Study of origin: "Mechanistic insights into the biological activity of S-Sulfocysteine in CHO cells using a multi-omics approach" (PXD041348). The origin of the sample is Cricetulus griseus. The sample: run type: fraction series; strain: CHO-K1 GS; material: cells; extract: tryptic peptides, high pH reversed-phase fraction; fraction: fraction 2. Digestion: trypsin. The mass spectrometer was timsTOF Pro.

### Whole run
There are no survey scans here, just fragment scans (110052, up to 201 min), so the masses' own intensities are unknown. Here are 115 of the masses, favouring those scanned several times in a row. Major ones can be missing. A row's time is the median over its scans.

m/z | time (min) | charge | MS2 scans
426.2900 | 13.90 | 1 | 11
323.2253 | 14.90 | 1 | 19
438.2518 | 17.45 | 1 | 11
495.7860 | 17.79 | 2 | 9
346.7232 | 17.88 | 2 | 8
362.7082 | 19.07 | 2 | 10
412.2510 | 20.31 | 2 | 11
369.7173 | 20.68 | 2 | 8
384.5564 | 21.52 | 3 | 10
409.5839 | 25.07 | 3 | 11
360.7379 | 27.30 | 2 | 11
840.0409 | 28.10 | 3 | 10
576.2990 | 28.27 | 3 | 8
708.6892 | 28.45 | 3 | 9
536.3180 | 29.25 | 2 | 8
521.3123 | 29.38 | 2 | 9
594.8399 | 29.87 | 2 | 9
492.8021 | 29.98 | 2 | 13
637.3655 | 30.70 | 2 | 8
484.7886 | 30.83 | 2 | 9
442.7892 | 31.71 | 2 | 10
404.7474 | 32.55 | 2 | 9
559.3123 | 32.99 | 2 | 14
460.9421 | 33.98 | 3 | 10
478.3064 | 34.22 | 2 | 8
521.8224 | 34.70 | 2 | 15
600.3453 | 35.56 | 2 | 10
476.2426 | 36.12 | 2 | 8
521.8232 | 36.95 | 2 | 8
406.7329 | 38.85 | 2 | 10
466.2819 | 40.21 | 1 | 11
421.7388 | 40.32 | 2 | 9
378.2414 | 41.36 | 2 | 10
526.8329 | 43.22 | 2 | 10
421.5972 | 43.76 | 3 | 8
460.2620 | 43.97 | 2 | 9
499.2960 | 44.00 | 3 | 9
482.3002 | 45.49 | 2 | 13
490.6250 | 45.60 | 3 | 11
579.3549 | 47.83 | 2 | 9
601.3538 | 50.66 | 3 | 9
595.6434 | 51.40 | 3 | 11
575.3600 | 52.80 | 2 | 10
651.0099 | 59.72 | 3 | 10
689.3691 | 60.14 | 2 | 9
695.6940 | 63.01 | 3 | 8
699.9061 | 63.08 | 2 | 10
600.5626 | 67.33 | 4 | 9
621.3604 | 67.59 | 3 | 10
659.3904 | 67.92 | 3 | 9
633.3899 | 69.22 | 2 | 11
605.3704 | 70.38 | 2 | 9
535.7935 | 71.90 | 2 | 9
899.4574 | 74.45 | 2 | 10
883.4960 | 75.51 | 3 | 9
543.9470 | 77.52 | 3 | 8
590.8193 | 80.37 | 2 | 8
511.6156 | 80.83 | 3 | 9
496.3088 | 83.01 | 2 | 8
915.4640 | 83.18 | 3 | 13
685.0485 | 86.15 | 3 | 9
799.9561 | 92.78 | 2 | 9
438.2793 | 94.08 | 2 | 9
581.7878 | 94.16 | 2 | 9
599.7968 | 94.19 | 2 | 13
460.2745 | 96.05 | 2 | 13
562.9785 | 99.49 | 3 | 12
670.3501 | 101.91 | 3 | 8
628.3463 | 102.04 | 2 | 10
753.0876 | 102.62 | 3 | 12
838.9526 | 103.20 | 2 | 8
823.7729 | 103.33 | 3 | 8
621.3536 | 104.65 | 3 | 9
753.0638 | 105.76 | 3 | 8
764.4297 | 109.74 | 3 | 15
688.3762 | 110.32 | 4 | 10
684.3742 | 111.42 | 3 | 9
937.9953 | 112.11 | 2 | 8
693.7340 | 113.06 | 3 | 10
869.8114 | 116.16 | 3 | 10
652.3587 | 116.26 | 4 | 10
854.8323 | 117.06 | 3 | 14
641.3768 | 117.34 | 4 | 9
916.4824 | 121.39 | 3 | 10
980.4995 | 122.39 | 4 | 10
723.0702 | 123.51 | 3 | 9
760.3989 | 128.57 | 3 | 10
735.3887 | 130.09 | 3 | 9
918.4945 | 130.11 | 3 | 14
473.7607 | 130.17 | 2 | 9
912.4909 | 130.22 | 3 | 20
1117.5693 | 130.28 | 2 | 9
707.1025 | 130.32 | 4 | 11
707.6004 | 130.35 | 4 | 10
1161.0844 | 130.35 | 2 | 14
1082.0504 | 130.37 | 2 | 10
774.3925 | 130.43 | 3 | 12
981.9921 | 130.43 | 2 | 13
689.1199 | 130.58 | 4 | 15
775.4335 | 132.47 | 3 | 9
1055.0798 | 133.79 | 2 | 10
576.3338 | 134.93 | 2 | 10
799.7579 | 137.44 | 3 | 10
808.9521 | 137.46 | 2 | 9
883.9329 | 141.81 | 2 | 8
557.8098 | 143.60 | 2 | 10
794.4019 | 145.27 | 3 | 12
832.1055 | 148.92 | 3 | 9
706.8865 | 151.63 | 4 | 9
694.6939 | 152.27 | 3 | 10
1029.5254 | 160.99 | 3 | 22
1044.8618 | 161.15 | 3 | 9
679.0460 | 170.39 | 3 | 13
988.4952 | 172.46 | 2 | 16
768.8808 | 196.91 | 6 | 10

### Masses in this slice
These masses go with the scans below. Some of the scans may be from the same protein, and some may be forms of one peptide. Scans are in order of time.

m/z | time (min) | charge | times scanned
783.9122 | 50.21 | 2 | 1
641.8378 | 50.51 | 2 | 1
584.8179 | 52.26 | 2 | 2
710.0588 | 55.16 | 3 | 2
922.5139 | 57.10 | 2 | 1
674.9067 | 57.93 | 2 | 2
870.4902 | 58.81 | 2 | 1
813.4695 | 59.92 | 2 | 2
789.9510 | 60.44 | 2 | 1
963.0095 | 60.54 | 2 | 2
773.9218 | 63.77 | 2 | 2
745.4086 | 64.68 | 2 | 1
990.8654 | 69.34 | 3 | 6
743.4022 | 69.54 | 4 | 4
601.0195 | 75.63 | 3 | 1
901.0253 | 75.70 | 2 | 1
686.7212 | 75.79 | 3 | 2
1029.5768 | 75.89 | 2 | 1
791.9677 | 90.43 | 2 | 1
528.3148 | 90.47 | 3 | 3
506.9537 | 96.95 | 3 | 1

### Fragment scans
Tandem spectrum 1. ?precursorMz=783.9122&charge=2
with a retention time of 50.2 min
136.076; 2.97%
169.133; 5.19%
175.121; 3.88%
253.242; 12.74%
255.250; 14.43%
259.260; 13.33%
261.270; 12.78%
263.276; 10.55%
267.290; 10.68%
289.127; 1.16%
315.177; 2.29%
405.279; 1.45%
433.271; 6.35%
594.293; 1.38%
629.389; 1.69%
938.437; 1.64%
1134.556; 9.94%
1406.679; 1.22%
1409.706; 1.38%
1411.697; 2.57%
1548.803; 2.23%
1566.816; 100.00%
Fragment ions: 1566.816 (precursor), 1134.556 (y11), 433.271 (b1), 175.121 (y1), 136.076 (Imm-Y), 629.389 (b3), 938.437 (y9), 405.279 (a1), 594.293 (y5)
Possible identities:
  (tmtpro)-QPVAGSEGAQYR (prob. 0.90)

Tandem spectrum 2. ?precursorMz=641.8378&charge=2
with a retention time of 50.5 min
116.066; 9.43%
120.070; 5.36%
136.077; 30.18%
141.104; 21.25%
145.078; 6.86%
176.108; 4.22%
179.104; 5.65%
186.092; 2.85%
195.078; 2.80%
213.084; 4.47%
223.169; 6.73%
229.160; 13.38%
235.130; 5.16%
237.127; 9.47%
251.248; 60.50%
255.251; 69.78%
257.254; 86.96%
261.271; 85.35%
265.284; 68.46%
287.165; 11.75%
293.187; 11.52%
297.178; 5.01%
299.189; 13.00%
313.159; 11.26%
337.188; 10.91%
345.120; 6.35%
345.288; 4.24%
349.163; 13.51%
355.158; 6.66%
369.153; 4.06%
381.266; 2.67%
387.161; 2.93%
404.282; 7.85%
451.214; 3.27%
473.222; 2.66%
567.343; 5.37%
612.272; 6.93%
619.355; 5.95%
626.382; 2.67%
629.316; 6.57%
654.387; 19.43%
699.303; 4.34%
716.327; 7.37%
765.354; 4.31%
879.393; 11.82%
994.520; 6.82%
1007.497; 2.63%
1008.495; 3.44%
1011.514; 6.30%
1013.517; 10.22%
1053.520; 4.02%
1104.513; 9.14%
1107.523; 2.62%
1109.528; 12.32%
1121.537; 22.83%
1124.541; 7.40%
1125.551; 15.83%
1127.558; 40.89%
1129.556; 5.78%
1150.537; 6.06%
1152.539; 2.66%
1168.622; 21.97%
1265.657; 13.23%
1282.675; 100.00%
Fragment ions: 1282.675 (precursor), 136.077 (Imm-Y), 654.387 (b3), 879.393 (y8), 404.282 (b1), 716.327 (y7), 612.272 (y6-NH3), 994.520 (b7), 567.343 (b2), 699.303 (y7-NH3), 387.161 (y3-NH3), 626.382 (a3)
Possible identities:
  (tmtpro)-VYSPAGDRN (prob. 0.55)

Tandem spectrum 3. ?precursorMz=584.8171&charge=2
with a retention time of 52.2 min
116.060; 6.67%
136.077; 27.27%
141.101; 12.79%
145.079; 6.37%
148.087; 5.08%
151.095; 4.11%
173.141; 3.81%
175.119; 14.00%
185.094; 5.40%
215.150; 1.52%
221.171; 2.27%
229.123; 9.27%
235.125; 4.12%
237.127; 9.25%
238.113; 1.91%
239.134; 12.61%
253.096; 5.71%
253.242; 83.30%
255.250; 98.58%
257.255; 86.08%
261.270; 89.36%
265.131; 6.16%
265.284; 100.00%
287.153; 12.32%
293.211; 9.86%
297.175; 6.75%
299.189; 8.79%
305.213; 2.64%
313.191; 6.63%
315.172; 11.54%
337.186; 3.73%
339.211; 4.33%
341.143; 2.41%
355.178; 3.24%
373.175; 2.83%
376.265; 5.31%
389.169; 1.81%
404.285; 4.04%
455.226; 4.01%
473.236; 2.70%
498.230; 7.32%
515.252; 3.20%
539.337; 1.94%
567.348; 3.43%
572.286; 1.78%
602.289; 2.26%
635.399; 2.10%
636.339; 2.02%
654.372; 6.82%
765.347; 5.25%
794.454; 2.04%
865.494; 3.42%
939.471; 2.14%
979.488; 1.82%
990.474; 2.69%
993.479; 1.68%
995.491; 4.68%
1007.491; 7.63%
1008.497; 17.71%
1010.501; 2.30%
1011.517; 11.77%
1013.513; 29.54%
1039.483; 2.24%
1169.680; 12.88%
Fragment ions: 136.077 (Imm-Y), 175.119 (y1), 498.230 (y5-NH3), 654.372 (b3), 765.347 (y7), 404.285 (b1), 567.348 (b2), 515.252 (y5), 305.213 (cleaved tag), 602.289 (y6)
Possible identities:
  (tmtpro)-VYSPAGDR (prob. 0.90)

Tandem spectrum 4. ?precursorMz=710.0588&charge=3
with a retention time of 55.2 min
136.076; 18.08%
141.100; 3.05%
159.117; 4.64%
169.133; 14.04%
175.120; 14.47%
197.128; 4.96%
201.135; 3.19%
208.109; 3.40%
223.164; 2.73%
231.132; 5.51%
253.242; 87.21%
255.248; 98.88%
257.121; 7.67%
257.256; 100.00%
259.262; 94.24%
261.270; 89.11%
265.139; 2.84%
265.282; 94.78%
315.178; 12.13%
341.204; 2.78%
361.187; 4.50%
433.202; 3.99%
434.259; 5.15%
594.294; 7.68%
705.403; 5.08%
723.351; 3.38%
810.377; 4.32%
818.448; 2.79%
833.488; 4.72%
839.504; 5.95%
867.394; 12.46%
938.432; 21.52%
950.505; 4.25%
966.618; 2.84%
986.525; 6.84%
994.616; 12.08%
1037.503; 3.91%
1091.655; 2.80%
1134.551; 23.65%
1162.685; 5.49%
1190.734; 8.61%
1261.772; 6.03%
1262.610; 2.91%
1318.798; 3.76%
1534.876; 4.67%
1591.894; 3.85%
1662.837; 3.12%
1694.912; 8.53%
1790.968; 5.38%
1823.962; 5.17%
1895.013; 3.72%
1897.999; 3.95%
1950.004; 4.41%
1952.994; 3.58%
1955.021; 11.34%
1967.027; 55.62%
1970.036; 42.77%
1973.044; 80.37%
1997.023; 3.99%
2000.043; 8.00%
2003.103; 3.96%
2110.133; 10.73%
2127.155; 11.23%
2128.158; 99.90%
Compared with scan 1, this peptide measures about 561.34 Da heavier. Shared peaks include scan 1's y1, y5, y9 and y11. Moved by the same mass: scan 1's b1 to 994.616 (b3 here), b3 to 1190.734 (b5 here).
Fragment ions: 2128.158 (precursor), 1134.551 (y11), 938.432 (y9), 136.076 (Imm-Y), 175.120 (y1), 867.394 (y8), 994.616 (b3), 1190.734 (b5), 1694.912 (y13), 594.294 (y5), 1261.772 (b6), 1790.968 (b12), 434.259 (b1), 1534.876 (b9), 810.377 (y7), 1037.503 (y10), 1591.894 (b10), 1318.798 (b7), 723.351 (y6), 1262.610 (y12), 966.618 (a3), 1091.655 (b4)
Possible identities:
  (tmtpro)-EK(tmtpro)QPVAGSEGAQYR (prob. 0.90)

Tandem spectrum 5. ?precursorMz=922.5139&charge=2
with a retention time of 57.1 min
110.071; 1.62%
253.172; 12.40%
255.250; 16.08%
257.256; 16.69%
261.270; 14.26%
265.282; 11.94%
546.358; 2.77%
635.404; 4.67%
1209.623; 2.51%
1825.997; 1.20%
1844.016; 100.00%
Fragment ions: 1844.016 (precursor), 635.404 (y3), 546.358 (b2), 1209.623 (b8), 110.071 (Imm-H)
Possible identities:
  (tmtpro)-QLPAHDQDPSK(tmtpro) (prob. 0.60)

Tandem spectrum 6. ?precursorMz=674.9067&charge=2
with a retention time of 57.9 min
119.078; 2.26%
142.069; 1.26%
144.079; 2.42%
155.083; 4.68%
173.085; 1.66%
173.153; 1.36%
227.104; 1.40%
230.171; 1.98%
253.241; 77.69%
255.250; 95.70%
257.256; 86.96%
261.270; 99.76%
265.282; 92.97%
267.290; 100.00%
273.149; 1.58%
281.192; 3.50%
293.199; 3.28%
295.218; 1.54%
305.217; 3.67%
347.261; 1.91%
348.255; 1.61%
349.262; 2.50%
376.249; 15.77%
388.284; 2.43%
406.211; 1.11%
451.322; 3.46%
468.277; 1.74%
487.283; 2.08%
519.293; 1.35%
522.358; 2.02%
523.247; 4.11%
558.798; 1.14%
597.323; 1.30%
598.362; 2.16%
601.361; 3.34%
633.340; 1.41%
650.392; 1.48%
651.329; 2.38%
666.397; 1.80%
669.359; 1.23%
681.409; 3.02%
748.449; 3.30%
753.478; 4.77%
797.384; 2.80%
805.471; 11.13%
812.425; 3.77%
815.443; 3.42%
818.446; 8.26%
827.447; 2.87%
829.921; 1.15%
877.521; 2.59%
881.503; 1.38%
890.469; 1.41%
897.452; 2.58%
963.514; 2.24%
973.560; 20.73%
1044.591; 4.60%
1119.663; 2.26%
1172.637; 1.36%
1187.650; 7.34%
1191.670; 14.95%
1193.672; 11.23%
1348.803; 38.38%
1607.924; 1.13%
Fragment ions: 1348.803 (precursor), 973.560 (y7), 376.249 (b1), 805.471 (y5), 451.322 (y1), 601.361 (b4), 748.449 (y4), 827.447 (b6), 487.283 (y7^2+), 522.358 (y2), 666.397 (precursor-NH3^2+), 348.255 (a1)
Possible identities:
  (tmtpro)-APAGPEAK(tmtpro) (prob. 0.50)

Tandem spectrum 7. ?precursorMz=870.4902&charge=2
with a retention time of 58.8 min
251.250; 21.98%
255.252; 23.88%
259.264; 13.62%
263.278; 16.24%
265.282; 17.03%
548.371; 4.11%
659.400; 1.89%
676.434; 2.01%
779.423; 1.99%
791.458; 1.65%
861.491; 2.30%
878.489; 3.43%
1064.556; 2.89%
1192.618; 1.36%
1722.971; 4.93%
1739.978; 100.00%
Fragment ions: 1739.978 (precursor), 548.371 (y2), 878.489 (b6), 1064.556 (b8), 861.491 (precursor-H2O^2+), 676.434 (y3), 779.423 (b5), 659.400 (y3-NH3), 791.458 (y4), 1192.618 (b9)
Possible identities:
  (tmtpro)-NTSTAVADQPK(tmtpro) (prob. 0.90)

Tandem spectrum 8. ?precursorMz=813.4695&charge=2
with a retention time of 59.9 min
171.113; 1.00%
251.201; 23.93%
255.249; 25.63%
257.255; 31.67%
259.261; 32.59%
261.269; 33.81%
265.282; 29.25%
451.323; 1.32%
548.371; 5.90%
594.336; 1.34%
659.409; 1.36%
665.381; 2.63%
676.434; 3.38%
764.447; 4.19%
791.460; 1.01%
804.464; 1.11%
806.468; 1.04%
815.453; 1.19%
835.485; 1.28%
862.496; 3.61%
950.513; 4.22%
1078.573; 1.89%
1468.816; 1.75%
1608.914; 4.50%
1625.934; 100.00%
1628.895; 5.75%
Relative to scan 7, the neutral mass is about 114.04 Da lighter. Shared peaks include that scan's y2, y3 and y4. Moved by the same mass: scan 7's b5 to 665.381 (b4 here), b6 to 764.447 (b5 here), b8 to 950.513 (b7 here), b9 to 1078.573 (b8 here).
Fragment ions: 1625.934 (precursor), 548.371 (y2), 950.513 (b7), 764.447 (b5), 862.496 (y5), 676.434 (y3), 665.381 (b4), 1078.573 (b8), 659.409 (y3-NH3), 451.323 (y1), 835.485 (b6), 804.464 (precursor-H2O^2+), 791.460 (y4)
Possible identities:
  (tmtpro)-TSTAVADQPK(tmtpro) (prob. 0.90)

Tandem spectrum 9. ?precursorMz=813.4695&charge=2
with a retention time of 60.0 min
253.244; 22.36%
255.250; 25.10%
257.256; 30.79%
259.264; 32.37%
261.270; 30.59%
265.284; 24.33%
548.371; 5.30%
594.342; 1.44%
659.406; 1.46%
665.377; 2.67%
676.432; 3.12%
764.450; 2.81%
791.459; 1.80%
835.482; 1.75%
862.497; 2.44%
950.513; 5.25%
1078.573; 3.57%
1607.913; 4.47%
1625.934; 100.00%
Same precursor as scan 8 and at about the same time. Recurring here: scan 8's b5, b6, b7, b8, y2, y3, y4 and y5.
Fragment ions: 1625.934 (precursor), 548.371 (y2), 950.513 (b7), 1078.573 (b8), 676.432 (y3), 764.450 (b5), 665.377 (b4), 862.497 (y5), 791.459 (y4), 835.482 (b6), 659.406 (y3-NH3), 594.342 (b3)
Possible identities:
  (tmtpro)-TSTAVADQPK(tmtpro) (prob. 0.90)

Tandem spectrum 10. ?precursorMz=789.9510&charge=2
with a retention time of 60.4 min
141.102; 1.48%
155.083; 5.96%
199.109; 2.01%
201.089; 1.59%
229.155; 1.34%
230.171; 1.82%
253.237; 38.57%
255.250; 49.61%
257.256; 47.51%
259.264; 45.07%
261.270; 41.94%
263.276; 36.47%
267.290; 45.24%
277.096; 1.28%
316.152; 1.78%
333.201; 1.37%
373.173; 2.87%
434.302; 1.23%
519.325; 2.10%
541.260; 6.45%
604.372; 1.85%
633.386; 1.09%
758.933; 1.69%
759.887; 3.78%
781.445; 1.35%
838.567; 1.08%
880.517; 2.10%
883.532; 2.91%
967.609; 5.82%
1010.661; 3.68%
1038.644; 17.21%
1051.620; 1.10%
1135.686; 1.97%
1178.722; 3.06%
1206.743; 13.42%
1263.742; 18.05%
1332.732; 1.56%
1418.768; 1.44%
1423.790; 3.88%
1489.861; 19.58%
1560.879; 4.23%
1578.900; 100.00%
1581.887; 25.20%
Fragment ions: 1578.900 (precursor), 1489.861 (b9), 1263.742 (b7), 1038.644 (b4), 1206.743 (b6), 541.260 (y6), 967.609 (b3), 373.173 (y4), 1135.686 (b5), 316.152 (y3), 201.089 (y2-H2O), 781.445 (precursor-NH3^2+), 838.567 (b2)
Possible identities:
  (tmtpro)-K(tmtpro)TEAPAGPEA (prob. 0.99)

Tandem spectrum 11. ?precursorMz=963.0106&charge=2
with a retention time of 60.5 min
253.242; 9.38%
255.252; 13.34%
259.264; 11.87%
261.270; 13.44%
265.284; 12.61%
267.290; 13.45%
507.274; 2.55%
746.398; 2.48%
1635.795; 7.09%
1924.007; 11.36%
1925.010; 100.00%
Fragment ions: 1925.010 (precursor), 507.274 (b2), 746.398 (b5)
Possible identities:
  (tmtpro)-SDPAAPASDSK(tmtpro)PSS (prob. 0.60)

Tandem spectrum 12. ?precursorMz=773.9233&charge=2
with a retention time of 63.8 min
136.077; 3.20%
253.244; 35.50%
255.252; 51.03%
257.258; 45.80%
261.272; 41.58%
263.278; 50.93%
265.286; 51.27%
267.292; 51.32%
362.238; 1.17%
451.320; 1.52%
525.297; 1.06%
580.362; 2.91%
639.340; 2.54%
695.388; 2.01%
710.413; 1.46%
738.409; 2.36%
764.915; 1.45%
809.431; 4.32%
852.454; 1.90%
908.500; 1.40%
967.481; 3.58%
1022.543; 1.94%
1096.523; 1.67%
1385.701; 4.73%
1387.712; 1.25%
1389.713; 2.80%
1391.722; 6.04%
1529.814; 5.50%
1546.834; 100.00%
Fragment ions: 1546.834 (precursor), 809.431 (y4), 967.481 (b6), 136.077 (Imm-Y), 580.362 (y2), 639.340 (b3), 738.409 (b4), 695.388 (y3), 1022.543 (y6), 852.454 (b5), 1096.523 (b7), 451.320 (y1), 710.413 (a4), 764.915 (precursor-H2O^2+), 908.500 (y5), 362.238 (b1), 525.297 (b2)
Possible identities:
  (tmtpro)-GYNVNDEK(tmtpro) (prob. 0.90)

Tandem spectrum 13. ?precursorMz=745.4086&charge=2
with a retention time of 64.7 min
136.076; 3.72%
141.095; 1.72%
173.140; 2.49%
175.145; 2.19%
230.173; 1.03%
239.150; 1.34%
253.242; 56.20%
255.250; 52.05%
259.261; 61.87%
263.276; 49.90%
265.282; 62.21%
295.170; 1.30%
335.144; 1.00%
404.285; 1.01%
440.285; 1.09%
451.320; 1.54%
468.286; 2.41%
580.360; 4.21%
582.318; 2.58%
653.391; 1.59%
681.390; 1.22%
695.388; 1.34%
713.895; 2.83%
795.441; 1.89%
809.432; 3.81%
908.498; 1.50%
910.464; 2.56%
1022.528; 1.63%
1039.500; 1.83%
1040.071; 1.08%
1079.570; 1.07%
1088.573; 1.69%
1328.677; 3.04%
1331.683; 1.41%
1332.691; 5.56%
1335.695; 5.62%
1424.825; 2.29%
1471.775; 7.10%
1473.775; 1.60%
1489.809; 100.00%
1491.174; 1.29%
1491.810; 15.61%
Against scan 12, the neutral mass is about 57.03 Da lighter. Shared peaks include that scan's y1, y2, y3, y4, y5 and y6. Moved by the same mass: that scan's b3 to 582.318 (b2 here), b4 to 681.390 (b3 here), b5 to 795.441 (b4 here), b6 to 910.464 (b5 here), b7 to 1039.500 (b6 here).
Fragment ions: 1489.809 (precursor), 580.360 (y2), 809.432 (y4), 136.076 (Imm-Y), 582.318 (b2), 910.464 (b5), 468.286 (b1), 795.441 (b4), 1039.500 (b6), 1022.528 (y6), 653.391 (a3), 451.320 (y1), 908.498 (y5), 695.388 (y3), 681.390 (b3), 440.285 (a1)
Possible identities:
  (tmtpro)-YNVNDEK(tmtpro) (prob. 0.90)

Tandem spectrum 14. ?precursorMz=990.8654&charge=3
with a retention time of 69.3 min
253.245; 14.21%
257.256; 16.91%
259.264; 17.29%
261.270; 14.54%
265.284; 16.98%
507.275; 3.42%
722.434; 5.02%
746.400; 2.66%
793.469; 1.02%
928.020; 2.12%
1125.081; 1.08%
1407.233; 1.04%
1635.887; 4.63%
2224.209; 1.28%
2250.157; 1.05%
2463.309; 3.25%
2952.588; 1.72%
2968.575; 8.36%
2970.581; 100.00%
Fragment ions: 2970.581 (precursor), 722.434 (y4), 1635.887 (b11), 507.275 (b2), 746.400 (b5), 928.020 (y13^2+), 1125.081 (b18^2+), 793.469 (y5)
Possible identities:
  (tmtpro)-SDPAAPASDSK(tmtpro)PSSAEAAPSSK(tmtpro) (prob. 0.90)

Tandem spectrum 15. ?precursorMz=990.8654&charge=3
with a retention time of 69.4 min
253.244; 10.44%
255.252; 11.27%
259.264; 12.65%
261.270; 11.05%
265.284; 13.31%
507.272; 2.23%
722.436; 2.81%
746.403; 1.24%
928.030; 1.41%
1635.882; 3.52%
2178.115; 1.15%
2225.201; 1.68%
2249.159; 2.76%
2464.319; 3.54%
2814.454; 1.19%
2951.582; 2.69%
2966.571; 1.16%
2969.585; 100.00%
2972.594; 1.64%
The same precursor as scan 14 and at about the same time. The peaks in common include scan 14's b2, b5, b11, y4 and y13^2+.
Fragment ions: 2464.319 (y20), 1635.882 (b11), 722.436 (y4), 2249.159 (b18), 507.272 (b2), 2225.201 (y17), 928.030 (y13^2+), 746.403 (b5), 2178.115 (b17)
Possible identities:
  (tmtpro)-SDPAAPASDSK(tmtpro)PSSAEAAPSSK(tmtpro) (prob. 0.90)

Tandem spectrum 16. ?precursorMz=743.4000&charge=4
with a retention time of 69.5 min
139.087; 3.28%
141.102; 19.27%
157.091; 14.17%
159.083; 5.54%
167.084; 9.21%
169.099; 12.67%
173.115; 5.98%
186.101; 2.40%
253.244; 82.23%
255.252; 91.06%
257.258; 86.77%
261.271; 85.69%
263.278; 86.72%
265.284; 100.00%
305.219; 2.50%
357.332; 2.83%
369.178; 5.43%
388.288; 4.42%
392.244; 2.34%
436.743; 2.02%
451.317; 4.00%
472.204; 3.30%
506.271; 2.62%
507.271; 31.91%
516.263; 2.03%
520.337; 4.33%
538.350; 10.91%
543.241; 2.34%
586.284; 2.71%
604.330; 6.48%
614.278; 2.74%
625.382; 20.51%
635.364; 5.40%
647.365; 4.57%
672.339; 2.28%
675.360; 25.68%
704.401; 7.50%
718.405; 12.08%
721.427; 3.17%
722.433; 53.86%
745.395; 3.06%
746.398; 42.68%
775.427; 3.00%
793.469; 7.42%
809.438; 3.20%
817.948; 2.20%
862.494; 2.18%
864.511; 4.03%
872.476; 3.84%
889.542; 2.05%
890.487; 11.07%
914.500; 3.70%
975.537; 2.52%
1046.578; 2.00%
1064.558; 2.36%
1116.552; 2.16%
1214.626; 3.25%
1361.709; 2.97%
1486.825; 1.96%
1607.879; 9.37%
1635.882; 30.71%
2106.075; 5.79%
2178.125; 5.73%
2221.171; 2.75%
The same neutral mass as scan 14, in a different charge state and at about the same time. Shared peaks include scan 14's b2, b5, b11, y4 and y5.
Fragment ions: 722.433 (y4), 746.398 (b5), 507.271 (b2), 1635.882 (b11), 675.360 (b4), 625.382 (y3), 718.405 (a5), 890.487 (int(PASDSK(tmtpro))), 538.350 (y2), 1607.879 (a11), 793.469 (y5), 604.330 (b3), 2178.125 (b17), 369.178 (int(EAAP)), 635.364 (int(DSK(tmtpro))), 647.365 (a4), 520.337 (y2-H2O), 864.511 (y6), 451.317 (y1), 914.500 (b7), 472.204 (int(PSSAE)), 809.438 (b11-H2O^2+), 975.537 (y7-H2O), 1064.558 (y16^2+), 543.241 (int(PSSAEA)), 392.244 (b1), 1116.552 (b9), 1046.578 (y8-H2O)
Possible identities:
  (tmtpro)-SDPAAPASDSK(tmtpro)PSSAEAAPSSK(tmtpro) (prob. 0.99)

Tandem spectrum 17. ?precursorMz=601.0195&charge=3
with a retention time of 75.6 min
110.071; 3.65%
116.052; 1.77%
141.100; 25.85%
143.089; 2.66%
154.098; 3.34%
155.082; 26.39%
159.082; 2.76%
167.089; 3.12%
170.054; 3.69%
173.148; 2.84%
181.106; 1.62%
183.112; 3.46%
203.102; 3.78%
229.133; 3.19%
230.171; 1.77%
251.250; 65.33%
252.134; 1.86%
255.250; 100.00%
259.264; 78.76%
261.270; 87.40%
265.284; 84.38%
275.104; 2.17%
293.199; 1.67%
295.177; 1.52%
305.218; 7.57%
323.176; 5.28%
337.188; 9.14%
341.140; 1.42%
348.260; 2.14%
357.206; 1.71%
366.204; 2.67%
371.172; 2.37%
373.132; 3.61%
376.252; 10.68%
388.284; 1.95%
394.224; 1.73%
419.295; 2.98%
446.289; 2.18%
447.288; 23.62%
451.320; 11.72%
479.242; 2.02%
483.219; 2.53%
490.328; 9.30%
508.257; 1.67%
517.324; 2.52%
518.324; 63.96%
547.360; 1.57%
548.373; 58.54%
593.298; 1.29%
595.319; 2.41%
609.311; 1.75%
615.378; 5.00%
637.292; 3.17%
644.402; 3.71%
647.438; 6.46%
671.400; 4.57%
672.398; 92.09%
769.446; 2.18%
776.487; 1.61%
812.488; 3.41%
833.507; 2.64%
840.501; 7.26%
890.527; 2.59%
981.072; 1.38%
Fragment ions: 672.398 (b5), 518.324 (b3), 548.373 (y2), 447.288 (b2), 451.320 (y1), 376.252 (b1), 490.328 (a3), 840.501 (b7), 647.438 (y3), 615.378 (b4), 644.402 (a5), 419.295 (a2), 833.507 (y5), 890.527 (y6), 483.219 (int(PAAGGE)), 769.446 (b6), 348.260 (a1), 252.134 (int(PGP)), 776.487 (y4)
Possible identities:
  (tmtpro)-AAAPGPAAGGEVPK(tmtpro) (prob. 0.99)

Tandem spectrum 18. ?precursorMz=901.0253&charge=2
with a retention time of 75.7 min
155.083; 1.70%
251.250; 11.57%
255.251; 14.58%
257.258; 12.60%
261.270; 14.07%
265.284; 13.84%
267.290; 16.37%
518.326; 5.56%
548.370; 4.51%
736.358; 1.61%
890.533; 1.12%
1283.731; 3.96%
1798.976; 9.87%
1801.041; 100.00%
Same neutral mass as scan 17, at another charge and at about the same time. Shared peaks include scan 17's b3, y2 and y6.
Fragment ions: 1801.041 (precursor), 518.326 (b3), 548.370 (y2), 1283.731 (y11), 890.533 (y6)
Possible identities:
  (tmtpro)-AAAPGPAAGGEVPK(tmtpro) (prob. 0.60)

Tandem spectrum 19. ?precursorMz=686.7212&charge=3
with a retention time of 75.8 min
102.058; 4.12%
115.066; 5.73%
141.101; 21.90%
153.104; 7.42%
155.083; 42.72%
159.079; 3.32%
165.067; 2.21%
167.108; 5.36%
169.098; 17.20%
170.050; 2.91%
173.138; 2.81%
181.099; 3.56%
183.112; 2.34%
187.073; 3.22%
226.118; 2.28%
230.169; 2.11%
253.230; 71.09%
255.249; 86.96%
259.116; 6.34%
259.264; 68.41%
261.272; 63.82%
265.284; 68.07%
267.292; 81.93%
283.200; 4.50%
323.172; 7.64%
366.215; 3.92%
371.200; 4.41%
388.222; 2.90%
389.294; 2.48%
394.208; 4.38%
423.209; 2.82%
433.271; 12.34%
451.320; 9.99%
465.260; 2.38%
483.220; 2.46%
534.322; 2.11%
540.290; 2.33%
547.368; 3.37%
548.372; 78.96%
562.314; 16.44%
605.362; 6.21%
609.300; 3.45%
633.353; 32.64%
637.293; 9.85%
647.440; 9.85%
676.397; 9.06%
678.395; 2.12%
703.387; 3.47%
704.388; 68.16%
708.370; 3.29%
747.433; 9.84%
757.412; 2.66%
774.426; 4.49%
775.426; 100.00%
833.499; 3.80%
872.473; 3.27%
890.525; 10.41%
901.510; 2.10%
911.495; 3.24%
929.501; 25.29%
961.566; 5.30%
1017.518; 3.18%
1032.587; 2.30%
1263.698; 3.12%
Compared with scan 17, this peptide measures about 257.11 Da heavier. The peaks in common include that scan's y1, y2, y3, y5 and y6. Moved by the same mass: scan 17's b1 to 633.353 (b3 here), b2 to 704.388 (b4 here), b3 to 775.426 (b5 here), b4 to 872.473 (b6 here), b5 to 929.501 (b7 here).
Fragment ions: 775.426 (b5), 548.372 (y2), 704.388 (b4), 633.353 (b3), 929.501 (b7), 562.314 (b2), 433.271 (b1), 890.525 (y6), 451.320 (y1), 647.440 (y3), 747.433 (a5), 676.397 (a4), 323.172 (int(APGP)), 605.362 (a3), 961.566 (y7), 394.208 (int(PGPAA)), 833.499 (y5), 872.473 (b6), 911.495 (b7-H2O), 757.412 (b5-H2O), 483.220 (int(PAAGGE)), 1032.587 (y8), 226.118 (int(APG)), 534.322 (a2), 901.510 (a7)
Possible identities:
  (tmtpro)-QEAAAPGPAAGGEVPK(tmtpro) (prob. 0.99)

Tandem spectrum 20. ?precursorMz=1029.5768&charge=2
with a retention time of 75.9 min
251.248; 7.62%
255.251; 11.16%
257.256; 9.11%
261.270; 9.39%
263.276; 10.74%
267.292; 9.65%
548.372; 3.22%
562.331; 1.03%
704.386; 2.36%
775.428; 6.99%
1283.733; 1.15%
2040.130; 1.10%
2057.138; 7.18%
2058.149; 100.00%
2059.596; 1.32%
Same neutral mass as scan 19, in a different charge state and at about the same time. Recurring here: scan 19's b4, b5 and y2.
Fragment ions: 2058.149 (precursor), 775.428 (b5), 548.372 (y2), 704.386 (b4), 1283.733 (y11)
Possible identities:
  (tmtpro)-QEAAAPGPAAGGEVPK(tmtpro) (prob. 0.60)

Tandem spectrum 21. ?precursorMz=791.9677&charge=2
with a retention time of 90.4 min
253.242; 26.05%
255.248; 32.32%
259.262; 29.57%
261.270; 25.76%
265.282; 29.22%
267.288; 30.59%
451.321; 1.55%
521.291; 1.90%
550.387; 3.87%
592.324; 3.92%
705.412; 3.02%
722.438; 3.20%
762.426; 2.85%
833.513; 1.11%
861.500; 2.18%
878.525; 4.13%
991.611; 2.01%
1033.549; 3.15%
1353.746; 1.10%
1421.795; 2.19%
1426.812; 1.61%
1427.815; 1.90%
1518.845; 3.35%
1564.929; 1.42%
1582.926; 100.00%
Fragment ions: 1582.926 (precursor), 878.525 (y6), 592.324 (b3), 550.387 (y2), 722.438 (y4), 1033.549 (b8), 705.412 (b4), 762.426 (b5), 861.500 (b6), 991.611 (y7), 521.291 (b2), 451.321 (y1)
Possible identities:
  (tmtpro)-SEALGVGDVK(tmtpro) (prob. 0.90)

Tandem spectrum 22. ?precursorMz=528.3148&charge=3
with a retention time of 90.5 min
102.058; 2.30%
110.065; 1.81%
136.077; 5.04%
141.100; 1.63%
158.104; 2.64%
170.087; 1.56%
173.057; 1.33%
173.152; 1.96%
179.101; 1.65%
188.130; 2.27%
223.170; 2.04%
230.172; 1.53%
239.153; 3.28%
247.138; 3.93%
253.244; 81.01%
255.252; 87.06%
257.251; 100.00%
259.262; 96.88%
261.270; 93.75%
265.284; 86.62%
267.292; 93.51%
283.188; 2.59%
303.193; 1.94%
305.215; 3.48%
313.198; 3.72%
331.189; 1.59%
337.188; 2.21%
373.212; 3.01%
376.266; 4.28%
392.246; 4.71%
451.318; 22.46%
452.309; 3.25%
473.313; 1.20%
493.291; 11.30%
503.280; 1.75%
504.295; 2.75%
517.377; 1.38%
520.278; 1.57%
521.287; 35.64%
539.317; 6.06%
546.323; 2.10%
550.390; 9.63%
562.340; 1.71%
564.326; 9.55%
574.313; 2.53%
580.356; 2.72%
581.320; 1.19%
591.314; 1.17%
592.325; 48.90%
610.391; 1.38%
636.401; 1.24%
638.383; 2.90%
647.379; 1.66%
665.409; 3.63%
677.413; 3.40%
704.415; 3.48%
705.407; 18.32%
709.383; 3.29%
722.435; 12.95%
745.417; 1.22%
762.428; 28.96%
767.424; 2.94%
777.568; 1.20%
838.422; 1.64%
Same neutral mass as scan 21, in a different charge state and at about the same time. The peaks in common include that scan's b2, b3, b4, b5, y1, y2 and y4.
Fragment ions: 592.325 (b3), 521.287 (b2), 762.428 (b5), 451.318 (y1), 705.407 (b4), 722.435 (y4), 493.291 (a2), 550.390 (y2), 564.326 (a3), 392.246 (b1), 665.409 (y3), 305.215 (cleaved tag), 677.413 (a4), 574.313 (b3-H2O), 503.280 (b2-H2O)
Possible identities:
  (tmtpro)-SEALGVGDVK(tmtpro) (prob. 0.99)

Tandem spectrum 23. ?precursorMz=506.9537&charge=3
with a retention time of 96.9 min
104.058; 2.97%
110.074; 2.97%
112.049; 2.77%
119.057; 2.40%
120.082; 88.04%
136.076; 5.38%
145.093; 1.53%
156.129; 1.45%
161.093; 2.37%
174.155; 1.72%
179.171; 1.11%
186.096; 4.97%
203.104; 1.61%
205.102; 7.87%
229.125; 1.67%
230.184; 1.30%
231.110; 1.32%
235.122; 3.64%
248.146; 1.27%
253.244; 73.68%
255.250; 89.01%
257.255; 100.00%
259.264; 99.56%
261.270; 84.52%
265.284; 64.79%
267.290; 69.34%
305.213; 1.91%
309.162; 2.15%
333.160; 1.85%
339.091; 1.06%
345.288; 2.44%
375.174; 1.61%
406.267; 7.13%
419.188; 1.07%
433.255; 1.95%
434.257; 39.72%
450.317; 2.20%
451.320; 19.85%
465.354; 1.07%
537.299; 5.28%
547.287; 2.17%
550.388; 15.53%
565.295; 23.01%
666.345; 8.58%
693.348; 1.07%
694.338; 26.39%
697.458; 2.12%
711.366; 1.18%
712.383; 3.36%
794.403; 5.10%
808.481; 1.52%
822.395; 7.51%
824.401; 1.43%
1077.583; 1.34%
Fragment ions: 120.082 (Imm-F), 434.257 (b1), 694.338 (b3), 565.295 (b2), 451.320 (y1), 550.388 (y2), 666.345 (a3), 822.395 (b4), 406.267 (a1), 537.299 (a2), 794.403 (a4), 547.287 (b2-H2O), 697.458 (y3), 305.213 (cleaved tag), 808.481 (y4-NH3)
Possible identities:
  (tmtpro)-EMEQFVK(tmtpro) (prob. 0.99)

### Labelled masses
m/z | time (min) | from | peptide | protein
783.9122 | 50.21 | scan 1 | (tmtpro)-QPVAGSEGAQYR | Tes
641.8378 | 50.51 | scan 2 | (tmtpro)-VYSPAGDRN (uncertain) | Tes, if the peptide is right
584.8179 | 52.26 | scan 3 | (tmtpro)-VYSPAGDR | Tes
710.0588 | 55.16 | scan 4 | (tmtpro)-EK(tmtpro)QPVAGSEGAQYR | Tes
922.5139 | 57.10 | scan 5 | (tmtpro)-QLPAHDQDPSK(tmtpro) (uncertain) | Tes, if the peptide is right
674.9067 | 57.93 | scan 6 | (tmtpro)-APAGPEAK(tmtpro) (only a guess) | Brain abundant, membrane attached signal protein 1 (A0A8C2LTY0), if the peptide is right
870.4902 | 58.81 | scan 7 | (tmtpro)-NTSTAVADQPK(tmtpro) | Tes
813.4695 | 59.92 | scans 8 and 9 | (tmtpro)-TSTAVADQPK(tmtpro) | Tes
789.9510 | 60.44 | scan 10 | (tmtpro)-K(tmtpro)TEAPAGPEA | Brain abundant, membrane attached signal protein 1 (A0A8C2LTY0)
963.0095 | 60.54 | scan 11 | (tmtpro)-SDPAAPASDSK(tmtpro)PSS (uncertain) | Brain abundant, membrane attached signal protein 1 (A0A8C2LTY0), if the peptide is right
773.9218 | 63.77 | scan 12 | (tmtpro)-GYNVNDEK(tmtpro) | Brain abundant, membrane attached signal protein 1 (A0A8C2LTY0)
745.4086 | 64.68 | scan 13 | (tmtpro)-YNVNDEK(tmtpro) | Brain abundant, membrane attached signal protein 1 (A0A8C2LTY0)
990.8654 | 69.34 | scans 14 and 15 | (tmtpro)-SDPAAPASDSK(tmtpro)PSSAEAAPSSK(tmtpro) | Brain abundant, membrane attached signal protein 1 (A0A8C2LTY0)
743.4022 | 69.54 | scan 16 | (tmtpro)-SDPAAPASDSK(tmtpro)PSSAEAAPSSK(tmtpro) | Brain abundant, membrane attached signal protein 1 (A0A8C2LTY0)
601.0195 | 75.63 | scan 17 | (tmtpro)-AAAPGPAAGGEVPK(tmtpro) | Brain abundant, membrane attached signal protein 1 (A0A8C2LTY0)
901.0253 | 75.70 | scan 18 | (tmtpro)-AAAPGPAAGGEVPK(tmtpro) (uncertain) | Brain abundant, membrane attached signal protein 1 (A0A8C2LTY0), if the peptide is right
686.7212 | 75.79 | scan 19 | (tmtpro)-QEAAAPGPAAGGEVPK(tmtpro) | Brain abundant, membrane attached signal protein 1 (A0A8C2LTY0)
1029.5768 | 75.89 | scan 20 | (tmtpro)-QEAAAPGPAAGGEVPK(tmtpro) (uncertain) | Brain abundant, membrane attached signal protein 1 (A0A8C2LTY0), if the peptide is right
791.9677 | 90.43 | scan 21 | (tmtpro)-SEALGVGDVK(tmtpro) | Tes
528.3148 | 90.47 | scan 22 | (tmtpro)-SEALGVGDVK(tmtpro) | Tes
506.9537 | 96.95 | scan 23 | (tmtpro)-EMEQFVK(tmtpro) | Tes

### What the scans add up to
- Scans 1, 3, 4, 7, 8, 9, 21, 22 and 23: 7 peptides of Testin (Tes, A0A9J7KEE1). These scans cover residues 167-180, 208-214, 218-227 and 239-257 of its 448 residues. Scans 2 and 5 may belong here too.
- Scans 10, 12, 13, 14, 15, 16, 17 and 19: 6 peptides of Brain abundant, membrane attached signal protein 1 (LOC113833947, A0A8C2LTY0). These scans cover residues 11-18, 111-126, 150-159 and 161-182 of its 232 residues. Scans 6, 11, 18 and 20 may belong here too.